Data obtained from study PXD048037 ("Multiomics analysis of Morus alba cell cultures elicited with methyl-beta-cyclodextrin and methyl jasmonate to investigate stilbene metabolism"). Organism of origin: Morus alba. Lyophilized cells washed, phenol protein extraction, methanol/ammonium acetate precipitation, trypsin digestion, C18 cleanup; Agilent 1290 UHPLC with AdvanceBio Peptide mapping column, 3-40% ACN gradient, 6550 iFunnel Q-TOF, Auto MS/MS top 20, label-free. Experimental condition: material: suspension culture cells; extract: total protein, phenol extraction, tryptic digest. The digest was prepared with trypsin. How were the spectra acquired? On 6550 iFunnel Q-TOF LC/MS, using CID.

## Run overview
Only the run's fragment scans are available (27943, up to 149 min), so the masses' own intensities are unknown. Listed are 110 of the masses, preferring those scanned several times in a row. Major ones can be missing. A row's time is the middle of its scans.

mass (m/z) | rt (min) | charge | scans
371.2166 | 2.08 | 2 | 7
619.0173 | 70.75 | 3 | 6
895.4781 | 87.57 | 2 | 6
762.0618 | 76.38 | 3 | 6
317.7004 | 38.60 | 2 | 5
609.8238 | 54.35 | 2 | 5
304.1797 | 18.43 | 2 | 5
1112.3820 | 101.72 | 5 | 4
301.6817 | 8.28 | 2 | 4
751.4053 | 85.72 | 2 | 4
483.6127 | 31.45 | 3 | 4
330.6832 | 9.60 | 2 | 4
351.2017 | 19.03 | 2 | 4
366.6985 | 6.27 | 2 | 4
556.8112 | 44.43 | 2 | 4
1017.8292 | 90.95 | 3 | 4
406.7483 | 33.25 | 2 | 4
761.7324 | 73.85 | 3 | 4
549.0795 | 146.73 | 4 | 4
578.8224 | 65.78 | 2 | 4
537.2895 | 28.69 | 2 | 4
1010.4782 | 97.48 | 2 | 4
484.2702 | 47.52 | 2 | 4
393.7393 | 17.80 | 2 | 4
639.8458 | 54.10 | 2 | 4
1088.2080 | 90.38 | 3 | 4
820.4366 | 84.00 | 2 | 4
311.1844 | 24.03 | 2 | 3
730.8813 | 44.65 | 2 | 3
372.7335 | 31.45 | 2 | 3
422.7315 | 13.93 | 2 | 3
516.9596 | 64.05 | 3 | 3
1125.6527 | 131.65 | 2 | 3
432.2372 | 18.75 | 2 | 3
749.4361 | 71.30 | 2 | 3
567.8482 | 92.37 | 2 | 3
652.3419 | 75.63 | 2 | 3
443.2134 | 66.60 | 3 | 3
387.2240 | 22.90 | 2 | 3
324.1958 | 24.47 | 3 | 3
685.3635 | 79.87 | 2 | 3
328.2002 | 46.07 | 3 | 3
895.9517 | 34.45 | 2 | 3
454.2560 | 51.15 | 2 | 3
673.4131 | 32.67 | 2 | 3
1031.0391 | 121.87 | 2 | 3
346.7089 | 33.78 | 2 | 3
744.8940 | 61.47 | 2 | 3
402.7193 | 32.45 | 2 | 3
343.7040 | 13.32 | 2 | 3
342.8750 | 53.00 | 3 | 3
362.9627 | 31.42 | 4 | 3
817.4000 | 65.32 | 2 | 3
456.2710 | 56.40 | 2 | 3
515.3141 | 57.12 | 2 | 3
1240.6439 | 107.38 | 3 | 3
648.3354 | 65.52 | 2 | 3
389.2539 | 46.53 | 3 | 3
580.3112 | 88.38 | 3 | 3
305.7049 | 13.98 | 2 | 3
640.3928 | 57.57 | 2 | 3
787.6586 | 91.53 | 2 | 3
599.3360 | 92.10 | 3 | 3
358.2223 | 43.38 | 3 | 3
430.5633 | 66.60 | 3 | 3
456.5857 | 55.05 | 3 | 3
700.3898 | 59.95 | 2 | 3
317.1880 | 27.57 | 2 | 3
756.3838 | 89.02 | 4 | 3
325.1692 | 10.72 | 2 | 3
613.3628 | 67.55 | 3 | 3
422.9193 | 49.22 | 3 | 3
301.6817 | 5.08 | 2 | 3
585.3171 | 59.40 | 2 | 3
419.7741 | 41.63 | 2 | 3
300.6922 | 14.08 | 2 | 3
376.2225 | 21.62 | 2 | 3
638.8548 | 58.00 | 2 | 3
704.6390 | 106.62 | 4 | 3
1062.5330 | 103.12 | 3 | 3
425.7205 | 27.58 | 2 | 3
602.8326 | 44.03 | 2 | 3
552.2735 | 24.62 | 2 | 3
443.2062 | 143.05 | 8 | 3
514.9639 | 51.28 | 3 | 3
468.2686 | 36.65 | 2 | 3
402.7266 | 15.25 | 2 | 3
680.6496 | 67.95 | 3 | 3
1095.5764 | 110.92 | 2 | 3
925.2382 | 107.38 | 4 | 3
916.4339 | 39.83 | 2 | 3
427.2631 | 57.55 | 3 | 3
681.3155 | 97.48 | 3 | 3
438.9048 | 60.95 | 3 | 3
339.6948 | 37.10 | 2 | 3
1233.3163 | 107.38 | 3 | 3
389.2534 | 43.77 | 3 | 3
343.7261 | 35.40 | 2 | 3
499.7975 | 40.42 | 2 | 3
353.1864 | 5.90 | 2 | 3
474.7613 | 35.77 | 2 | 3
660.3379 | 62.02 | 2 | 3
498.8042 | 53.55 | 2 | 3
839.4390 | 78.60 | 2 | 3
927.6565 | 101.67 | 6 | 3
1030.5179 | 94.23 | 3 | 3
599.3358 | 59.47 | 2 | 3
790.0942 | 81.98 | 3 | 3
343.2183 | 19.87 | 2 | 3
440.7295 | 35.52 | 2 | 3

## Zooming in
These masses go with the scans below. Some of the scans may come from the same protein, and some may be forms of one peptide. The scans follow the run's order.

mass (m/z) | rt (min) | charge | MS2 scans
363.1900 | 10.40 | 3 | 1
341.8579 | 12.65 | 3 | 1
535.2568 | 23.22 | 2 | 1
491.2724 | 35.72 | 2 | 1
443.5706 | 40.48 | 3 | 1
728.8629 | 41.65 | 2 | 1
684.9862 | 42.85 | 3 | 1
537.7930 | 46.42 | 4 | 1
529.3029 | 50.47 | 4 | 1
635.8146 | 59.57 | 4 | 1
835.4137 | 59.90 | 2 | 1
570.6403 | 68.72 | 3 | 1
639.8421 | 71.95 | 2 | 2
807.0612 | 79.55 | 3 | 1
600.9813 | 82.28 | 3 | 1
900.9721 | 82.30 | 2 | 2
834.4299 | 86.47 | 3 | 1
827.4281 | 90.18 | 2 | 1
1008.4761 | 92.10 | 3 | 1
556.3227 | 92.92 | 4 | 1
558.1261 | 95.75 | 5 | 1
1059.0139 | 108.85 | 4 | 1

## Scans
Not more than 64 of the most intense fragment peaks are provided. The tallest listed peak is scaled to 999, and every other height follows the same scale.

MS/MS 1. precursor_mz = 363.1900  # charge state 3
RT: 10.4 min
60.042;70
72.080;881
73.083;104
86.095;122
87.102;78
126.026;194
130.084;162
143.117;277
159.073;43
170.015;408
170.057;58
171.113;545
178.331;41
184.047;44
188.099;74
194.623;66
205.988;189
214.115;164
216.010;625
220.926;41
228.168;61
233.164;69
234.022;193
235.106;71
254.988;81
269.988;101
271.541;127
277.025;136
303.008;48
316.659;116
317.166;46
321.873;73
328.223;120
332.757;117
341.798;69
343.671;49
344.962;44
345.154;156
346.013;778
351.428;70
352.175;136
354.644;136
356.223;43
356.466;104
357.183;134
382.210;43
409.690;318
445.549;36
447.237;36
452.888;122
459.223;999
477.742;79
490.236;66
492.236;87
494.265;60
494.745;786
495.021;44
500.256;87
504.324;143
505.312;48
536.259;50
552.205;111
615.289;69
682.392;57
Rank 1: VAVDADEGRR
Posterior probability: 0.99
Competing matches: none found
Peak labels:
* 459.223 = y8(2+)
* 72.080 = immonium V
* 494.745 = y9(2+)
* 171.113 = b2
* 409.690 = y7(2+)
* 143.117 = a2
* 352.175 = y6(2+)
* 357.183 = parent-18(3+)
* 316.659 = y5(2+)
* 73.083 = immonium V iso1
* 500.256 = y4-17
* 615.289 = y5-17
* 194.623 = y3(2+)
* 343.671 = y6-17(2+)

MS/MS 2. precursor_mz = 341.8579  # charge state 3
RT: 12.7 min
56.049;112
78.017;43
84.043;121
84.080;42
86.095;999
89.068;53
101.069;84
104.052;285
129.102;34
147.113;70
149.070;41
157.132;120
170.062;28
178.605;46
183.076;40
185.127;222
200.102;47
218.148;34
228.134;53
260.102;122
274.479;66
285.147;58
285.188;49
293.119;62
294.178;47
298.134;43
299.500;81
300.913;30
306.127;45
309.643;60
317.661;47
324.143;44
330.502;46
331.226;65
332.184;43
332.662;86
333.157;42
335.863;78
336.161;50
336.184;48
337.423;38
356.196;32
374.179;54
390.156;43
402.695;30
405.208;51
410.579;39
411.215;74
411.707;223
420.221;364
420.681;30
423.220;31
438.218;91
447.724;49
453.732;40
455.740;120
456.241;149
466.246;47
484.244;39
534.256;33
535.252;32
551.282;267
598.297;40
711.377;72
Rank 1: LAQLNEHAK
Posterior probability: 0.99
Competing matches: none found
Peak labels:
* 86.095 = immonium L/I
* 420.221 = y7(2+)
* 411.707 = y7-17(2+)
* 185.127 = b2
* 455.740 = y8(2+)
* 157.132 = a2
* 101.069 = immonium Q
* 411.215 = y7-18(2+)
* 711.377 = y6
* 147.113 = y1
* 228.134 = LN internal
* 285.188 = a3
* 336.184 = parent-17(3+)
* 466.246 = y4-18
* 200.102 = AQ internal
* 84.080 = immonium K-17
* 598.297 = y5
* 484.244 = y4
* 129.102 = y1-18
* 218.148 = y2
* 356.196 = y6(2+)

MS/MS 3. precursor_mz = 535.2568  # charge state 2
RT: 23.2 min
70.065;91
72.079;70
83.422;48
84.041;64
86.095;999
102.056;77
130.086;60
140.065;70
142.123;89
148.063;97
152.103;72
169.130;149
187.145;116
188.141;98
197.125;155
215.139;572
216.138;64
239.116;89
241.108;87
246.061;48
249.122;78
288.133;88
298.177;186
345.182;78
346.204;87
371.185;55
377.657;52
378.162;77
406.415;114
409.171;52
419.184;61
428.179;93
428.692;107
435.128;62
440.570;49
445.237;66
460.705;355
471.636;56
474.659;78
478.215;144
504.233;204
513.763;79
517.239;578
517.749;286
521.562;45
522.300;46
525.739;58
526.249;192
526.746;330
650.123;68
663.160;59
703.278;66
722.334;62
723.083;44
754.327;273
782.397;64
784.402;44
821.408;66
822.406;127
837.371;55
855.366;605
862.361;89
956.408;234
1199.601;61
Rank 1: LTTFEDSEK
Posterior probability: 0.98
Competing matches: none found
Peak labels:
* 86.095 = immonium L/I
* 855.366 = y7
* 215.139 = b2
* 526.746 = parent-17(2+)
* 754.327 = y6
* 526.249 = parent-18(2+)
* 298.177 = b3-18
* 197.125 = b2-18
* 478.215 = y4
* 187.145 = a2
* 345.182 = y3-18
* 249.122 = TF internal
* 102.056 = immonium E
* 419.184 = y7-18(2+)
* 130.086 = y1-17
* 837.371 = y7-18

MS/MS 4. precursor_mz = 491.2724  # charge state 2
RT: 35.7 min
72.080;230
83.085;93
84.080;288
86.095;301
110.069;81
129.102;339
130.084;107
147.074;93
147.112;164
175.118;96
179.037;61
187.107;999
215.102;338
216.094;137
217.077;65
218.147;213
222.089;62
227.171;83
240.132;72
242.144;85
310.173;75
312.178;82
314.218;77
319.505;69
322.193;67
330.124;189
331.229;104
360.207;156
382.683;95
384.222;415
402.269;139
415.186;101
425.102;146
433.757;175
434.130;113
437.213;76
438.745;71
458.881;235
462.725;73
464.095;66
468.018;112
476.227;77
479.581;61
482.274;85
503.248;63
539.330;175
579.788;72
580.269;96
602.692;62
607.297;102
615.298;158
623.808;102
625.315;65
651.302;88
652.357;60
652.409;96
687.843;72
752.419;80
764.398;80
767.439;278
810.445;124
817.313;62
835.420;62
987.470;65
Rank 1: DVDLHALAK
Posterior probability: 0.99
Competing matches: none found
Peak labels:
* 187.107 = a2
* 384.222 = y7(2+)
* 129.102 = y1-18
* 215.102 = b2
* 86.095 = immonium L/I
* 84.080 = immonium K-17
* 767.439 = y7
* 72.080 = immonium V
* 218.147 = y2
* 330.124 = b3
* 539.330 = y5
* 433.757 = y8(2+)
* 147.112 = y1
* 402.269 = y4
* 331.229 = y3
* 652.409 = y6
* 580.269 = b5
* 651.302 = b6
* 482.274 = parent-18(2+)
* 110.069 = immonium H
* 764.398 = b7
* 437.213 = DLHA internal
* 835.420 = b8

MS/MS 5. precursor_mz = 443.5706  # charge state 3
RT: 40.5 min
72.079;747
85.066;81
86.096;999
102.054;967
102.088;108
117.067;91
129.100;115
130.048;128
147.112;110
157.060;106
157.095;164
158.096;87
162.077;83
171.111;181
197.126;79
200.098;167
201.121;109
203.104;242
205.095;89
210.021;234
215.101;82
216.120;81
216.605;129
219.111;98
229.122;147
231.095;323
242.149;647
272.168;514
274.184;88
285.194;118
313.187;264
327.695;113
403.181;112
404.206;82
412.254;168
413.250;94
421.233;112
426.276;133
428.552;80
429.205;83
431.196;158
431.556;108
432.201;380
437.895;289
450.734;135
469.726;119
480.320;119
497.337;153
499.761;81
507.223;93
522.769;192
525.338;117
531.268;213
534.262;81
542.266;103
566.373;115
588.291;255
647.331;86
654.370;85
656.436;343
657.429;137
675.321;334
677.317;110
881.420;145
Rank 1: IQAVIESGVC(cam)PR
Posterior probability: 0.99
Competing matches: none found
Peak labels:
* 86.096 = immonium L/I
* 102.054 = immonium E
* 72.079 = immonium V
* 242.149 = b2
* 272.168 = y2
* 432.201 = y3
* 675.321 = y6
* 437.895 = parent-17(3+)
* 313.187 = b3
* 588.291 = y5
* 531.268 = y4
* 171.111 = AV internal
* 412.254 = b4
* 157.095 = GV internal
* 216.605 = y3(2+)
* 285.194 = a3
* 525.338 = b5
* 129.100 = GV-28 internal
* 499.761 = y9-18(2+)

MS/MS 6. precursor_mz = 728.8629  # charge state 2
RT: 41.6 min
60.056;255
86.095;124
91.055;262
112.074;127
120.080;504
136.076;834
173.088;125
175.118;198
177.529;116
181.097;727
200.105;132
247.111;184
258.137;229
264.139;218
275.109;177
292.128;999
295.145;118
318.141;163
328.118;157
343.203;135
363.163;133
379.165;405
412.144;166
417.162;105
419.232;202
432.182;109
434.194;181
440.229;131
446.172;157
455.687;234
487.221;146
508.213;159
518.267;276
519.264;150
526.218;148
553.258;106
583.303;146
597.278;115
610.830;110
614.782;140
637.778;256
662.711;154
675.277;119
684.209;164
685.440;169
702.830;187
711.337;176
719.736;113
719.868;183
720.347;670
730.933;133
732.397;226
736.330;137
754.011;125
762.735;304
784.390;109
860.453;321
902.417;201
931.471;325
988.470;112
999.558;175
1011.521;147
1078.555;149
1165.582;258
Rank 1: YQSFAQTLQQSR
Posterior probability: 0.99
Competing matches: none found
Peak labels:
* 292.128 = b2
* 136.076 = immonium Y
* 720.347 = parent-17(2+)
* 120.080 = immonium F
* 379.165 = b3
* 860.453 = y7
* 518.267 = y4
* 1165.582 = y10
* 732.397 = y6
* 264.139 = a2
* 175.118 = y1
* 719.868 = parent-18(2+)
* 508.213 = b4-18
* 1078.555 = y9
* 583.303 = y10(2+)
* 363.163 = QSF internal
* 86.095 = immonium L/I
* 597.278 = b5

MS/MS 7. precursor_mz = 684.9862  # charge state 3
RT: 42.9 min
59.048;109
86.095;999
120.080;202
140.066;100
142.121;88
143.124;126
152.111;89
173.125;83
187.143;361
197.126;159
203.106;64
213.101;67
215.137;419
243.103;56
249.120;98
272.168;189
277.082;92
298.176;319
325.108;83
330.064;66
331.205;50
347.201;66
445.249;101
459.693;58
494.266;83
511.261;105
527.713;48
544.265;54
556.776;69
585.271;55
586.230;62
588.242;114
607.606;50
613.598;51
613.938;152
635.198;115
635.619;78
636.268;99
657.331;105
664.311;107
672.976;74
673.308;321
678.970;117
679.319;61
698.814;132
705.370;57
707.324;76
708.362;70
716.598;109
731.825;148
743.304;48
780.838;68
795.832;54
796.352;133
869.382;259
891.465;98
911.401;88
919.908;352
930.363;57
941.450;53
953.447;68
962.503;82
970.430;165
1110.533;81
Rank 1: LTTFEDSEKESEYGYVR
Posterior probability: 0.90
Competing matches: none found
Peak labels:
* 86.095 = immonium L/I
* 215.137 = b2
* 187.143 = a2
* 919.908 = y15(2+)
* 298.176 = b3-18
* 869.382 = y14(2+)
* 120.080 = immonium F
* 970.430 = y16(2+)
* 197.126 = b2-18
* 698.814 = b12(2+)
* 678.970 = parent-18(3+)
* 657.331 = y5
* 445.249 = b4-18
* 911.401 = y15-17(2+)
* 494.266 = y4
* 707.324 = b6
* 556.776 = y9-18(2+)
* 679.319 = parent-17(3+)

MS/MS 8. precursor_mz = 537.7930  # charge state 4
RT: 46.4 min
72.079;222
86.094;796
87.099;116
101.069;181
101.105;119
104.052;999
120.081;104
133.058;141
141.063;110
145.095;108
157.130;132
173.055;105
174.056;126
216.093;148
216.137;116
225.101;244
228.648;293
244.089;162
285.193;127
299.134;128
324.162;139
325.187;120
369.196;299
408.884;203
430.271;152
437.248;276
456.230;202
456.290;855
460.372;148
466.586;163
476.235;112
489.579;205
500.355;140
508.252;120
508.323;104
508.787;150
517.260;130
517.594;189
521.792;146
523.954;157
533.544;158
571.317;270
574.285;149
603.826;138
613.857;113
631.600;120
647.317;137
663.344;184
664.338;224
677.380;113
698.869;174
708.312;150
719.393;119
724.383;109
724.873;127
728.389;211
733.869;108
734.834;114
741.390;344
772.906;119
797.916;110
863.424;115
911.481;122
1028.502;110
Rank 1: SHVIVMGATNRPNSIDPALR
Posterior probability: 0.90
Competing matches: none found
Peak labels:
* 104.052 = immonium M
* 456.290 = y4
* 86.094 = immonium L/I
* 741.390 = y14(2+)
* 228.648 = y4(2+)
* 437.248 = b4
* 571.317 = y5
* 225.101 = b2
* 72.079 = immonium V
* 324.162 = b3
* 299.134 = PNS internal
* 87.099 = immonium L/I iso1
* 797.916 = y15-18(2+)
* 724.383 = b7

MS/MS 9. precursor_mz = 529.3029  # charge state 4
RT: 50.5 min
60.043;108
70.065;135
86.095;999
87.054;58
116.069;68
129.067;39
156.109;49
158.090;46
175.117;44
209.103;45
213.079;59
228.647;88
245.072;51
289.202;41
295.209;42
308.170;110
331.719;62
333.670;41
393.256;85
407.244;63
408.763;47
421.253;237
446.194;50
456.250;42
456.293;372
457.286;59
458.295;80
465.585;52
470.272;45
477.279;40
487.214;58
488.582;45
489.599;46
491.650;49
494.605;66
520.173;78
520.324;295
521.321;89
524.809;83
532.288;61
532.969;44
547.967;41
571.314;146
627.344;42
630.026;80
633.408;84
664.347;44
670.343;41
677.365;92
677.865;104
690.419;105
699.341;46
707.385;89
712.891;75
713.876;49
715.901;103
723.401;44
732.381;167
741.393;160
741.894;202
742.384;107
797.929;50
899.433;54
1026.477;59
Rank 1: AHVIVIGATNRPNSIDPALR
Posterior probability: 0.99
Competing matches: none found
Peak labels:
* 86.095 = immonium L/I
* 456.293 = y4
* 520.324 = b5
* 421.253 = b4
* 741.894 = y14(2+) iso1
* 732.381 = y14-18(2+)
* 741.393 = y14(2+)
* 571.314 = y5
* 70.065 = immonium P
* 308.170 = b3
* 60.043 = immonium S
* 690.419 = b7
* 677.865 = y12(2+) iso1
* 715.901 = b14(2+)
* 677.365 = y12(2+)
* 707.385 = b14-17(2+)
* 228.647 = y4(2+)
* 633.408 = b6
* 524.809 = parent-18(4+)
* 712.891 = y13(2+)
* 494.605 = y14(3+)
* 532.288 = y15(3+)
* 87.054 = immonium N
* 797.929 = y15(2+)
* 158.090 = y1-17
* 209.103 = b2
* 175.117 = y1
* 477.279 = y18(4+)
* 129.067 = GA internal

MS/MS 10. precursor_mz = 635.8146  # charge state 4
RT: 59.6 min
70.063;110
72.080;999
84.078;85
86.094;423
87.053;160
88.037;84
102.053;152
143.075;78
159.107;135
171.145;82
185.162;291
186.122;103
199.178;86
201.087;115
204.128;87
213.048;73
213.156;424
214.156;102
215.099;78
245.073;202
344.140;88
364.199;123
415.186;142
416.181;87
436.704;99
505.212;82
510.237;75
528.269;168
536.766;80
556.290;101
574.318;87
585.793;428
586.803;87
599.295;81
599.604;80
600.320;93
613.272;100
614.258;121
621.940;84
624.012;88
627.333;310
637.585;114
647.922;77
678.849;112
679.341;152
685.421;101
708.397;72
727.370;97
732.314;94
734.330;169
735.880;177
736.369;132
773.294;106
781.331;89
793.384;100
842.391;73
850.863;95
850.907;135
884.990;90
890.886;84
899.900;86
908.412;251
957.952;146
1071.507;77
Rank 1: LVVDEAVNDDNSVVSLHPETMEK
Posterior probability: 0.90
Competing matches: none found
Peak labels:
* 72.080 = immonium V
* 585.793 = y10(2+)
* 213.156 = b2
* 86.094 = immonium L/I
* 627.333 = b6
* 185.162 = a2
* 735.880 = y13(2+)
* 734.330 = y6
* 850.907 = y15(2+)
* 201.087 = EA internal
* 678.849 = y12(2+)
* 70.063 = immonium P
* 556.290 = b5
* 793.384 = y14(2+)
* 1071.507 = y9
* 842.391 = y15-17(2+)
* 708.397 = b7-18

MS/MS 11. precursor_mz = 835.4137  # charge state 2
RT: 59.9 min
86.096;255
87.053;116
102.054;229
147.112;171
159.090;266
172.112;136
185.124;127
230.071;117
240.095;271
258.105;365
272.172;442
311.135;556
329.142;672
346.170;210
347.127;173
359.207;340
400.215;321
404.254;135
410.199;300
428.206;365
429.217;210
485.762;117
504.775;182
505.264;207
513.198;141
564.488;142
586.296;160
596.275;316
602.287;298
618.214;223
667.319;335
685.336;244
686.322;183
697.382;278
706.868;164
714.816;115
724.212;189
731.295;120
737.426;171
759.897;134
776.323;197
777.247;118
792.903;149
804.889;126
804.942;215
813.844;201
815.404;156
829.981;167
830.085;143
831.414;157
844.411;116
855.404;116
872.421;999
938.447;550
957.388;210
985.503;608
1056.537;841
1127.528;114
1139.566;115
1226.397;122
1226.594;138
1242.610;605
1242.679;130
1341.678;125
Rank 1: EQAVWALGNVAGDSPR
Posterior probability: 0.90
Competing matches: none found
Peak labels:
* 872.421 = y9
* 1056.537 = y11
* 329.142 = b3
* 985.503 = y10
* 1242.610 = y12
* 311.135 = b3-18
* 272.172 = y2
* 428.206 = b4
* 258.105 = b2
* 359.207 = y3
* 667.319 = b6-18
* 400.215 = a4
* 596.275 = b5-18
* 410.199 = b4-18
* 602.287 = y6
* 240.095 = b2-18
* 159.090 = immonium W
* 86.096 = immonium L/I
* 685.336 = b6
* 102.054 = a1
* 706.868 = y14(2+)
* 815.404 = y8
* 1341.678 = y13
* 855.404 = y9-17
* 1139.566 = b11

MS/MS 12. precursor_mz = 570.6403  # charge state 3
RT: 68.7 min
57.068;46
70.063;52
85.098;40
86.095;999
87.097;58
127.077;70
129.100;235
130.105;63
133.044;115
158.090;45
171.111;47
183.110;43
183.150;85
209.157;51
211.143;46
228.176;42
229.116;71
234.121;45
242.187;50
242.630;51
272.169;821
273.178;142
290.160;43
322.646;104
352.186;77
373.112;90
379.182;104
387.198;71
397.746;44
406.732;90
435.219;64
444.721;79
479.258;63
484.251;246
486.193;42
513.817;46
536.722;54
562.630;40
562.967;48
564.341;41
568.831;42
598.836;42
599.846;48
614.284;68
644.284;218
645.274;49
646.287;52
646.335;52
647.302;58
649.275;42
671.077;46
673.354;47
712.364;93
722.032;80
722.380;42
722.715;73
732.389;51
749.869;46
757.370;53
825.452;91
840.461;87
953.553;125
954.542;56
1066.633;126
Rank 1: IKPLC(cam)DLLIC(cam)PDPR
Posterior probability: 0.70
Competing matches: IKPLC(cam)DLLLC(cam)PDPR 0.25
The I/L forms fit the peaks equally well.
Peak labels under the best match:
* 86.095 = immonium L/I
* 272.169 = y2
* 484.251 = y4
* 644.284 = y5
* 1066.633 = b9
* 953.553 = b8
* 133.044 = immonium C(cam)
* 322.646 = y5(2+)
* 379.182 = y6(2+)
* 840.461 = b7
* 183.150 = PL-28 internal
* 387.198 = y3
* 87.097 = immonium L/I iso1
* 757.370 = y6
* 70.063 = immonium P
* 242.630 = y4(2+)
* 242.187 = b2
* 211.143 = PL internal
* 158.090 = y1-17

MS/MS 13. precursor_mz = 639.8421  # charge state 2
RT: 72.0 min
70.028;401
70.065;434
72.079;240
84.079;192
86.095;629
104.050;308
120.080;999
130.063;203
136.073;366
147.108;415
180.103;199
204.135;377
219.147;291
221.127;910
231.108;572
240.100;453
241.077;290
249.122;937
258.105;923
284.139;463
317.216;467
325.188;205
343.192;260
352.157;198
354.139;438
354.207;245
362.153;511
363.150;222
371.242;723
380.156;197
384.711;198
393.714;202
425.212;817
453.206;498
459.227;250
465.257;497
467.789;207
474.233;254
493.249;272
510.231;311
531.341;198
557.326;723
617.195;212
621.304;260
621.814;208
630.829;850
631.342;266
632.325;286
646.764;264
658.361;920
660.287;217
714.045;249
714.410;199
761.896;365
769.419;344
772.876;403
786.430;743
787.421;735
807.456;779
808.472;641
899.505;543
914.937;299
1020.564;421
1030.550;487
Rank 1: FTMLQTWPVR
Posterior probability: 0.90
Competing matches: none found
Peak labels:
* 120.080 = immonium F
* 249.122 = b2
* 658.361 = y5
* 221.127 = a2
* 630.829 = parent-18(2+)
* 786.430 = y6
* 557.326 = y4
* 371.242 = y3
* 86.095 = immonium L/I
* 899.505 = y7
* 362.153 = b3-18
* 1030.550 = y8
* 284.139 = WP internal
* 70.065 = immonium P
* 104.050 = immonium M
* 493.249 = b4
* 621.304 = b5
* 474.233 = TMLQ internal
* 354.207 = y3-17
* 72.079 = immonium V
* 393.714 = y6(2+)
* 384.711 = y6-18(2+)
* 380.156 = b3

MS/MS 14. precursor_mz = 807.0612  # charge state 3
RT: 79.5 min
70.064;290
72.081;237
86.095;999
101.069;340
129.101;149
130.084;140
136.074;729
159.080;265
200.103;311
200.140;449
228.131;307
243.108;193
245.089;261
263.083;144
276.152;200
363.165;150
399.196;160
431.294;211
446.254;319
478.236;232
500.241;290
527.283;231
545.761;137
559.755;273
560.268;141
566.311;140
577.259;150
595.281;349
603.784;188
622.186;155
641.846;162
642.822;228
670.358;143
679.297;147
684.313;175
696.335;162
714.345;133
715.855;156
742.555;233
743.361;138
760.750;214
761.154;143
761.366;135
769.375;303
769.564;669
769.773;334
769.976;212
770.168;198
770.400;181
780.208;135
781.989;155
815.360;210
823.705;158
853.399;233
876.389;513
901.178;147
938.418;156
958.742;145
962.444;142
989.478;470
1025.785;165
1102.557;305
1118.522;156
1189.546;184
Rank 1: NLGNTGGVNQYAQLIDDAEGLEK
Posterior probability: 0.99
Competing matches: none found
Peak labels:
* 86.095 = immonium L/I
* 136.074 = immonium Y
* 876.389 = y8
* 989.478 = y9
* 200.140 = a2
* 101.069 = immonium Q
* 446.254 = y4
* 228.131 = b2
* 1102.557 = y10
* 500.241 = b5
* 72.081 = immonium V
* 642.822 = y12-17(2+)
* 276.152 = y2
* 1189.546 = b12
* 696.335 = b8-17
* 399.196 = b4
* 938.418 = b10-17
* 1118.522 = b11
* 363.165 = QYA internal
* 129.101 = y1-18
* 130.084 = y1-17
* 743.361 = y7-18
* 761.366 = y7

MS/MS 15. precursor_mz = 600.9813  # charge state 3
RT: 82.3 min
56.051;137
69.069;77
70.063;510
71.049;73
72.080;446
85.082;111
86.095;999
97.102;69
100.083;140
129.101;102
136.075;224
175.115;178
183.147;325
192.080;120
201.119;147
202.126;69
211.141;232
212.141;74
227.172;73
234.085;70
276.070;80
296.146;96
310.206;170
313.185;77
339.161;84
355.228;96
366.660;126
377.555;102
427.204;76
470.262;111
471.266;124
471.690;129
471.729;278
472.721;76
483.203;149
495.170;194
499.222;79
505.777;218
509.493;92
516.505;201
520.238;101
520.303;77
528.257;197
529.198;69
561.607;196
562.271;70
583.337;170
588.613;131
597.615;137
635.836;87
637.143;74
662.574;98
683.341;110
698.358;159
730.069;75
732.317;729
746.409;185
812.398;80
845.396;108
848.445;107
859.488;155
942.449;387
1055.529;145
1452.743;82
Rank 1: LDQLIYIPLPDEESR
Posterior probability: 0.90
Competing matches: none found
Peak labels:
* 86.095 = immonium L/I
* 732.317 = y6
* 70.063 = immonium P
* 942.449 = y8
* 183.147 = IP-28 internal
* 471.729 = y8(2+)
* 211.141 = IP internal
* 136.075 = immonium Y
* 746.409 = b6
* 583.337 = b5
* 859.488 = b7
* 1055.529 = y9
* 366.660 = y6(2+)
* 470.262 = b4
* 845.396 = y7
* 520.238 = y4
* 339.161 = b3-18
* 227.172 = LI internal

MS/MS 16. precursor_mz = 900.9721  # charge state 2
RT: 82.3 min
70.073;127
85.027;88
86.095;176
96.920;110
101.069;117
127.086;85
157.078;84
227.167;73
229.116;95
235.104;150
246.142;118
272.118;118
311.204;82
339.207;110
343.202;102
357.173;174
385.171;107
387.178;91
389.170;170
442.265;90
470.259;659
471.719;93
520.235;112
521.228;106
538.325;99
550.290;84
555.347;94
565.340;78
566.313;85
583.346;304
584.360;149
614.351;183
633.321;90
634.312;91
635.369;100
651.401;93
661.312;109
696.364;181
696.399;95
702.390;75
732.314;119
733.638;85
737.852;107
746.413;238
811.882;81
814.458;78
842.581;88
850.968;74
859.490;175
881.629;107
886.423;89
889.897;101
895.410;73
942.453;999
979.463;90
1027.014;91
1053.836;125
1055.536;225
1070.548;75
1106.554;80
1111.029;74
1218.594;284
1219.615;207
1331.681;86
The same neutral mass as scan 15, in a different charge state and at about the same time. Recurring here: that scan's b4, b5, b6, b7, y4, y6, y8 and y9.
Rank 1: LDQLIYIPLPDEESR
Posterior probability: 0.99
Competing matches: none found
Peak labels:
* 942.453 = y8
* 470.259 = b4
* 583.346 = b5
* 1218.594 = y10
* 746.413 = b6
* 1055.536 = y9
* 86.095 = immonium L/I
* 859.490 = b7
* 357.173 = b3
* 732.314 = y6
* 520.235 = y4
* 229.116 = b2
* 555.347 = a5
* 442.265 = a4
* 1331.681 = y11
* 566.313 = b5-17
* 565.340 = b5-18

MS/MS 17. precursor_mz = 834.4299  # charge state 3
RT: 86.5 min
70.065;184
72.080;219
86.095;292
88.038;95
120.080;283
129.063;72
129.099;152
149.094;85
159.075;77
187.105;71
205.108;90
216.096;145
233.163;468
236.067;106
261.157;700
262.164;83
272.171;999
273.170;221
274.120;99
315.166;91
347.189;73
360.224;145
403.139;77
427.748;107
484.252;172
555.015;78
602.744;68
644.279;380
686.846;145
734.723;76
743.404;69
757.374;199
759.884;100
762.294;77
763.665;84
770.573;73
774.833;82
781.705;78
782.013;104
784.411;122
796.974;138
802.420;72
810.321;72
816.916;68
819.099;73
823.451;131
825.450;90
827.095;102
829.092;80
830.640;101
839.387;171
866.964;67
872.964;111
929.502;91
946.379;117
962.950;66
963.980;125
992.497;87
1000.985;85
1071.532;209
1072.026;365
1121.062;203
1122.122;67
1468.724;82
Rank 1: FLVSQGC(cam)IKPLC(cam)DLLIC(cam)PDPR
Posterior probability: 0.90
Competing matches: none found
Peak labels:
* 272.171 = y2
* 261.157 = b2
* 233.163 = a2
* 644.279 = y5
* 1072.026 = y18(2+) iso1
* 86.095 = immonium L/I
* 120.080 = immonium F
* 72.080 = immonium V
* 1071.532 = y18(2+)
* 1121.062 = y19(2+)
* 757.374 = y6
* 70.065 = immonium P
* 484.252 = y4
* 360.224 = b3
* 216.096 = SQ internal
* 963.980 = y16(2+)
* 872.964 = b15(2+)
* 759.884 = b13(2+)
* 274.120 = C(cam)I internal
* 88.038 = immonium D
* 929.502 = b16(2+)
* 315.166 = VSQ internal
* 1000.985 = b17-17(2+)
* 1468.724 = y12
* 187.105 = VS internal

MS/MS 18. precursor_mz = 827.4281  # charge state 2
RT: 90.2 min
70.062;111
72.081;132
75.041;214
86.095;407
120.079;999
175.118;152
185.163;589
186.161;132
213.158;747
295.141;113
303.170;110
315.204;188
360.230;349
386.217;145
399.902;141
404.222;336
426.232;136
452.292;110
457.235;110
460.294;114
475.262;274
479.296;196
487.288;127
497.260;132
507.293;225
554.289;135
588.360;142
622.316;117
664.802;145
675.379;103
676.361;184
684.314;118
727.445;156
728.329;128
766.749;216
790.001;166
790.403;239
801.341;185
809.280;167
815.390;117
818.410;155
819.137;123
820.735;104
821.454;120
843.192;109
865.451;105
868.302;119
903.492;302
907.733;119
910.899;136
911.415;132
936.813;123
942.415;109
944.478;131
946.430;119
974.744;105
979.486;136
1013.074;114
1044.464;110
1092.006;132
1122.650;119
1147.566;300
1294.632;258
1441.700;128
Rank 1: VLFFDELDSIATQR
Posterior probability: 0.99
Competing matches: none found
Peak labels:
* 120.079 = immonium F
* 213.158 = b2
* 185.163 = a2
* 86.095 = immonium L/I
* 360.230 = b3
* 404.222 = y3
* 903.492 = y8
* 1147.566 = y10
* 475.262 = y4
* 1294.632 = y11
* 790.403 = y7
* 507.293 = b4
* 818.410 = parent-18(2+)
* 175.118 = y1
* 386.217 = y3-18
* 979.486 = b8
* 72.081 = immonium V
* 1441.700 = y12
* 622.316 = b5
* 675.379 = y6

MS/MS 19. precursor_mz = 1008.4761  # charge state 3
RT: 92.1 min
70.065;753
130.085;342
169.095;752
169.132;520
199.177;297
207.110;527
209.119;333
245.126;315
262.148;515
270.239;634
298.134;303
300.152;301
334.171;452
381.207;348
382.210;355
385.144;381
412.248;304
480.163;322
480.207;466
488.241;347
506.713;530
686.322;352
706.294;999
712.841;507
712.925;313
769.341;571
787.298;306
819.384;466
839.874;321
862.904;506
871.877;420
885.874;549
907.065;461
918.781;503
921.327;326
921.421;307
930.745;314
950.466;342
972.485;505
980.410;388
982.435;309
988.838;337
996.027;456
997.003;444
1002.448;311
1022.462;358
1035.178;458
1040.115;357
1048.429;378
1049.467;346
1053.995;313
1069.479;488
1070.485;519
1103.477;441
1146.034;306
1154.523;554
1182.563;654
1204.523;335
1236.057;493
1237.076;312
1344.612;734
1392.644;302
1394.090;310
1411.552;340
Rank 1: LVHSNDEEVLTDAC(cam)WALSYLSDGANDK via the M+1 peak
Posterior probability: 0.50
Competing matches: LVHSN(deam)DEEVLTDAC(cam)WALSYLSDGANDK 0.05; something else 0.45
Either deamidation, or the instrument picked a heavier isotope.
Peak labels under the best match:
* 706.294 = y7
* 1182.563 = y11
* 1070.485 = y10 iso1
* 1069.479 = y10
* 819.384 = y8
* 130.085 = y1-17
* 1002.448 = parent-17(3+)

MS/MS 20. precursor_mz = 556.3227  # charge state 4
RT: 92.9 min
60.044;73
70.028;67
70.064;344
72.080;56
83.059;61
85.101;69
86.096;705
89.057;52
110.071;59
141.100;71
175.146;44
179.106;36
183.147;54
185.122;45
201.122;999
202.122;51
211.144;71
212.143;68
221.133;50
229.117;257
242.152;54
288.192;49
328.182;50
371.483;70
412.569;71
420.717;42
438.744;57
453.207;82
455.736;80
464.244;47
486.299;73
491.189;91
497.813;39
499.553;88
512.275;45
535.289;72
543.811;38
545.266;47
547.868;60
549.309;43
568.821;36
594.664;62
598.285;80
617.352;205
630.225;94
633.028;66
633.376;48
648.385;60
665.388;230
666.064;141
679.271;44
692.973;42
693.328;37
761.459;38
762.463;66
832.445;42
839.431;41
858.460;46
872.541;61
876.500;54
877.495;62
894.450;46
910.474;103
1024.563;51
Rank 1: DLVLGHGALIPLLAQLNEHAK
Posterior probability: 0.99
Competing matches: none found
Peak labels:
* 201.122 = a2
* 86.096 = immonium L/I
* 70.064 = immonium P
* 229.117 = b2
* 665.388 = y19(3+)
* 617.352 = y11(2+)
* 910.474 = y8
* 455.736 = y8(2+)
* 598.285 = y5
* 211.144 = IP internal
* 594.664 = y17(3+)
* 110.071 = immonium H
* 438.744 = b9(2+)
* 72.080 = immonium V
* 876.500 = b9
* 183.147 = IP-28 internal
* 328.182 = b3
* 858.460 = b9-18
* 512.275 = y9(2+)
* 839.431 = y7
* 543.811 = b11(2+)
* 568.821 = y10(2+)

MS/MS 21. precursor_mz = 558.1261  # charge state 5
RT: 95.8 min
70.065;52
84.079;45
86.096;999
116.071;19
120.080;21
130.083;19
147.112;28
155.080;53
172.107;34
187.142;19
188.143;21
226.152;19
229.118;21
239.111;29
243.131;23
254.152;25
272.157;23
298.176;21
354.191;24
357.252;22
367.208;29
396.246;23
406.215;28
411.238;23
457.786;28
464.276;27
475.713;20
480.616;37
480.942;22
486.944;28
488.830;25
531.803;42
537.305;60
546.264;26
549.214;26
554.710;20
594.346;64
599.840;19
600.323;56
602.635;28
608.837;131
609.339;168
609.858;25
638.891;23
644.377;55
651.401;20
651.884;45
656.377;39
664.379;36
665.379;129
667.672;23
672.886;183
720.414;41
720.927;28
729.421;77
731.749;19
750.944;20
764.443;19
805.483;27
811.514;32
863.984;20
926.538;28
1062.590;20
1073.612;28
Rank 1: THKPLSVELGPGILGTIFDGIQRPLK
Posterior probability: 0.99
Competing matches: none found
Peak labels:
* 86.096 = immonium L/I
* 672.886 = y12(2+)
* 609.339 = b12(2+) iso1
* 608.837 = b12(2+)
* 665.379 = b13(2+)
* 729.421 = y13(2+)
* 537.305 = y9(2+)
* 600.323 = b12-17(2+)
* 644.377 = y11(2+)
* 155.080 = GP internal
* 70.065 = immonium P
* 531.803 = b10(2+)
* 720.414 = y13-18(2+)
* 656.377 = b13-18(2+)
* 664.379 = b6
* 811.514 = y7
* 239.111 = b2
* 367.208 = b3
* 1073.612 = y9
* 926.538 = y8
* 147.112 = y1
* 805.483 = y15-18(2+)
* 357.252 = y3
* 229.118 = VE internal
* 120.080 = immonium F
* 298.176 = PLS internal
* 554.710 = parent-17(5+)
* 1062.590 = b10
* 599.840 = b12-18(2+)

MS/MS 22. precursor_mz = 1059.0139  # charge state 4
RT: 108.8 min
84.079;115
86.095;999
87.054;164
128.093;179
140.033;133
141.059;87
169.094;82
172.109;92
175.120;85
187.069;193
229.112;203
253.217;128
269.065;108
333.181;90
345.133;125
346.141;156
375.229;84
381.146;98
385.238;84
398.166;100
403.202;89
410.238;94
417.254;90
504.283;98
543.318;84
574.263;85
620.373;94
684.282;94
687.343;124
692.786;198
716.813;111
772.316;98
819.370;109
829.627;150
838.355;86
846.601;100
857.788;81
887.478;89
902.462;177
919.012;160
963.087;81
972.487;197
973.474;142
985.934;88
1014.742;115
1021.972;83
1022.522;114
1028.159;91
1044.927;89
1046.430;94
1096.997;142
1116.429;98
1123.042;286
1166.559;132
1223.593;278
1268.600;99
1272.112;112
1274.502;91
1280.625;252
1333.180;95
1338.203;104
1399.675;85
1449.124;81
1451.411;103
Rank 1: MDVIDLEDDSIDAEILNSMAVTNEHFQTALGTSNPSALR
Posterior probability: 0.90
Competing matches: none found
Peak labels:
* 86.095 = immonium L/I
* 1123.042 = y21(2+)
* 1223.593 = y23(2+)
* 972.487 = y18(2+)
* 902.462 = y9
* 87.054 = immonium N
* 346.141 = b3
* 1166.559 = y22(2+)
* 687.343 = b6
* 1046.430 = b9
* 403.202 = MAVT internal
* 574.263 = b5
* 175.120 = y1
* 543.318 = y5

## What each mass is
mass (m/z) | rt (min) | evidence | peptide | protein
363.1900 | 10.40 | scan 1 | VAVDADEGRR | a variant or close relative of Importin subunit alpha (W9R5N1)
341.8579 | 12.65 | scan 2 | LAQLNEHAK | Importin subunit alpha (W9R5N1)
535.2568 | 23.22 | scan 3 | LTTFEDSEK | V-type proton ATPase catalytic subunit A (W9S238)
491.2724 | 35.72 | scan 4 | DVDLHALAK | Cell division cycle protein 48-like protein (W9RWY6)
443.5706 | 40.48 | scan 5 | IQAVIESGVC(cam)PR | Importin subunit alpha (W9R5N1)
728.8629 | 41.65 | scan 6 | YQSFAQTLQQSR | a variant or close relative of Cell division cycle protein 48-like protein (W9RWY6)
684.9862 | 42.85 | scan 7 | LTTFEDSEKESEYGYVR | V-type proton ATPase catalytic subunit A (W9S238)
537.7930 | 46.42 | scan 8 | SHVIVMGATNRPNSIDPALR | a variant or close relative of Cell division cycle protein 48-like protein (W9RWY6)
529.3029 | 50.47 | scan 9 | AHVIVIGATNRPNSIDPALR | Cell division cycle protein 48-like protein (W9RWY6)
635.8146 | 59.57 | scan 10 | LVVDEAVNDDNSVVSLHPETMEK | Cell division cycle protein 48-like protein (W9RWY6)
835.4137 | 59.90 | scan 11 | EQAVWALGNVAGDSPR | Importin subunit alpha (W9R5N1)
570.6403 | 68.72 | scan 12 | IKPLC(cam)DLLIC(cam)PDPR (I or L uncertain) | Importin subunit alpha (W9R5N1)
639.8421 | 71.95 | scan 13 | FTMLQTWPVR | V-type proton ATPase catalytic subunit A (W9S238)
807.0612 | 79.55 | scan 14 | NLGNTGGVNQYAQLIDDAEGLEK | Importin subunit alpha (W9R5N1)
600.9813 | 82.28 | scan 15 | LDQLIYIPLPDEESR | Cell division cycle protein 48-like protein (W9RWY6)
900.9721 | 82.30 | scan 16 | LDQLIYIPLPDEESR | Cell division cycle protein 48-like protein (W9RWY6)
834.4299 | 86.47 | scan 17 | FLVSQGC(cam)IKPLC(cam)DLLIC(cam)PDPR | Importin subunit alpha (W9R5N1)
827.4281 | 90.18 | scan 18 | VLFFDELDSIATQR | Cell division cycle protein 48-like protein (W9RWY6)
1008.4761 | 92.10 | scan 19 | LVHSNDEEVLTDAC(cam)WALSYLSDGANDK via the M+1 peak (uncertain) | a variant or close relative of Importin subunit alpha (W9R5N1), if the peptide is right
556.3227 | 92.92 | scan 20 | DLVLGHGALIPLLAQLNEHAK | a variant or close relative of Importin subunit alpha (W9R5N1)
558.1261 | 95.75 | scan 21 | THKPLSVELGPGILGTIFDGIQRPLK | V-type proton ATPase catalytic subunit A (W9S238)
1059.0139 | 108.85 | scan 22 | MDVIDLEDDSIDAEILNSMAVTNEHFQTALGTSNPSALR | Cell division cycle protein 48-like protein (W9RWY6)

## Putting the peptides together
- Scans 1, 2, 5, 11, 12, 14, 17 and 20: 8 peptides of Importin subunit alpha (L484_006217, W9R5N1, Morus notabilis) or of its close relatives. Scan 19 may belong here too.
- Scans 3, 7, 13 and 21: 4 peptides of V-type proton ATPase catalytic subunit A (L484_003800, W9S238, Morus notabilis). These scans cover residues 9-25, 85-110 and 205-214 of its 623 residues.
- Scans 4, 6, 8, 9, 10, 15, 16, 18 and 22: 8 peptides of Cell division cycle protein 48-like protein (L484_024355, W9RWY6, Morus notabilis) or of its close relatives.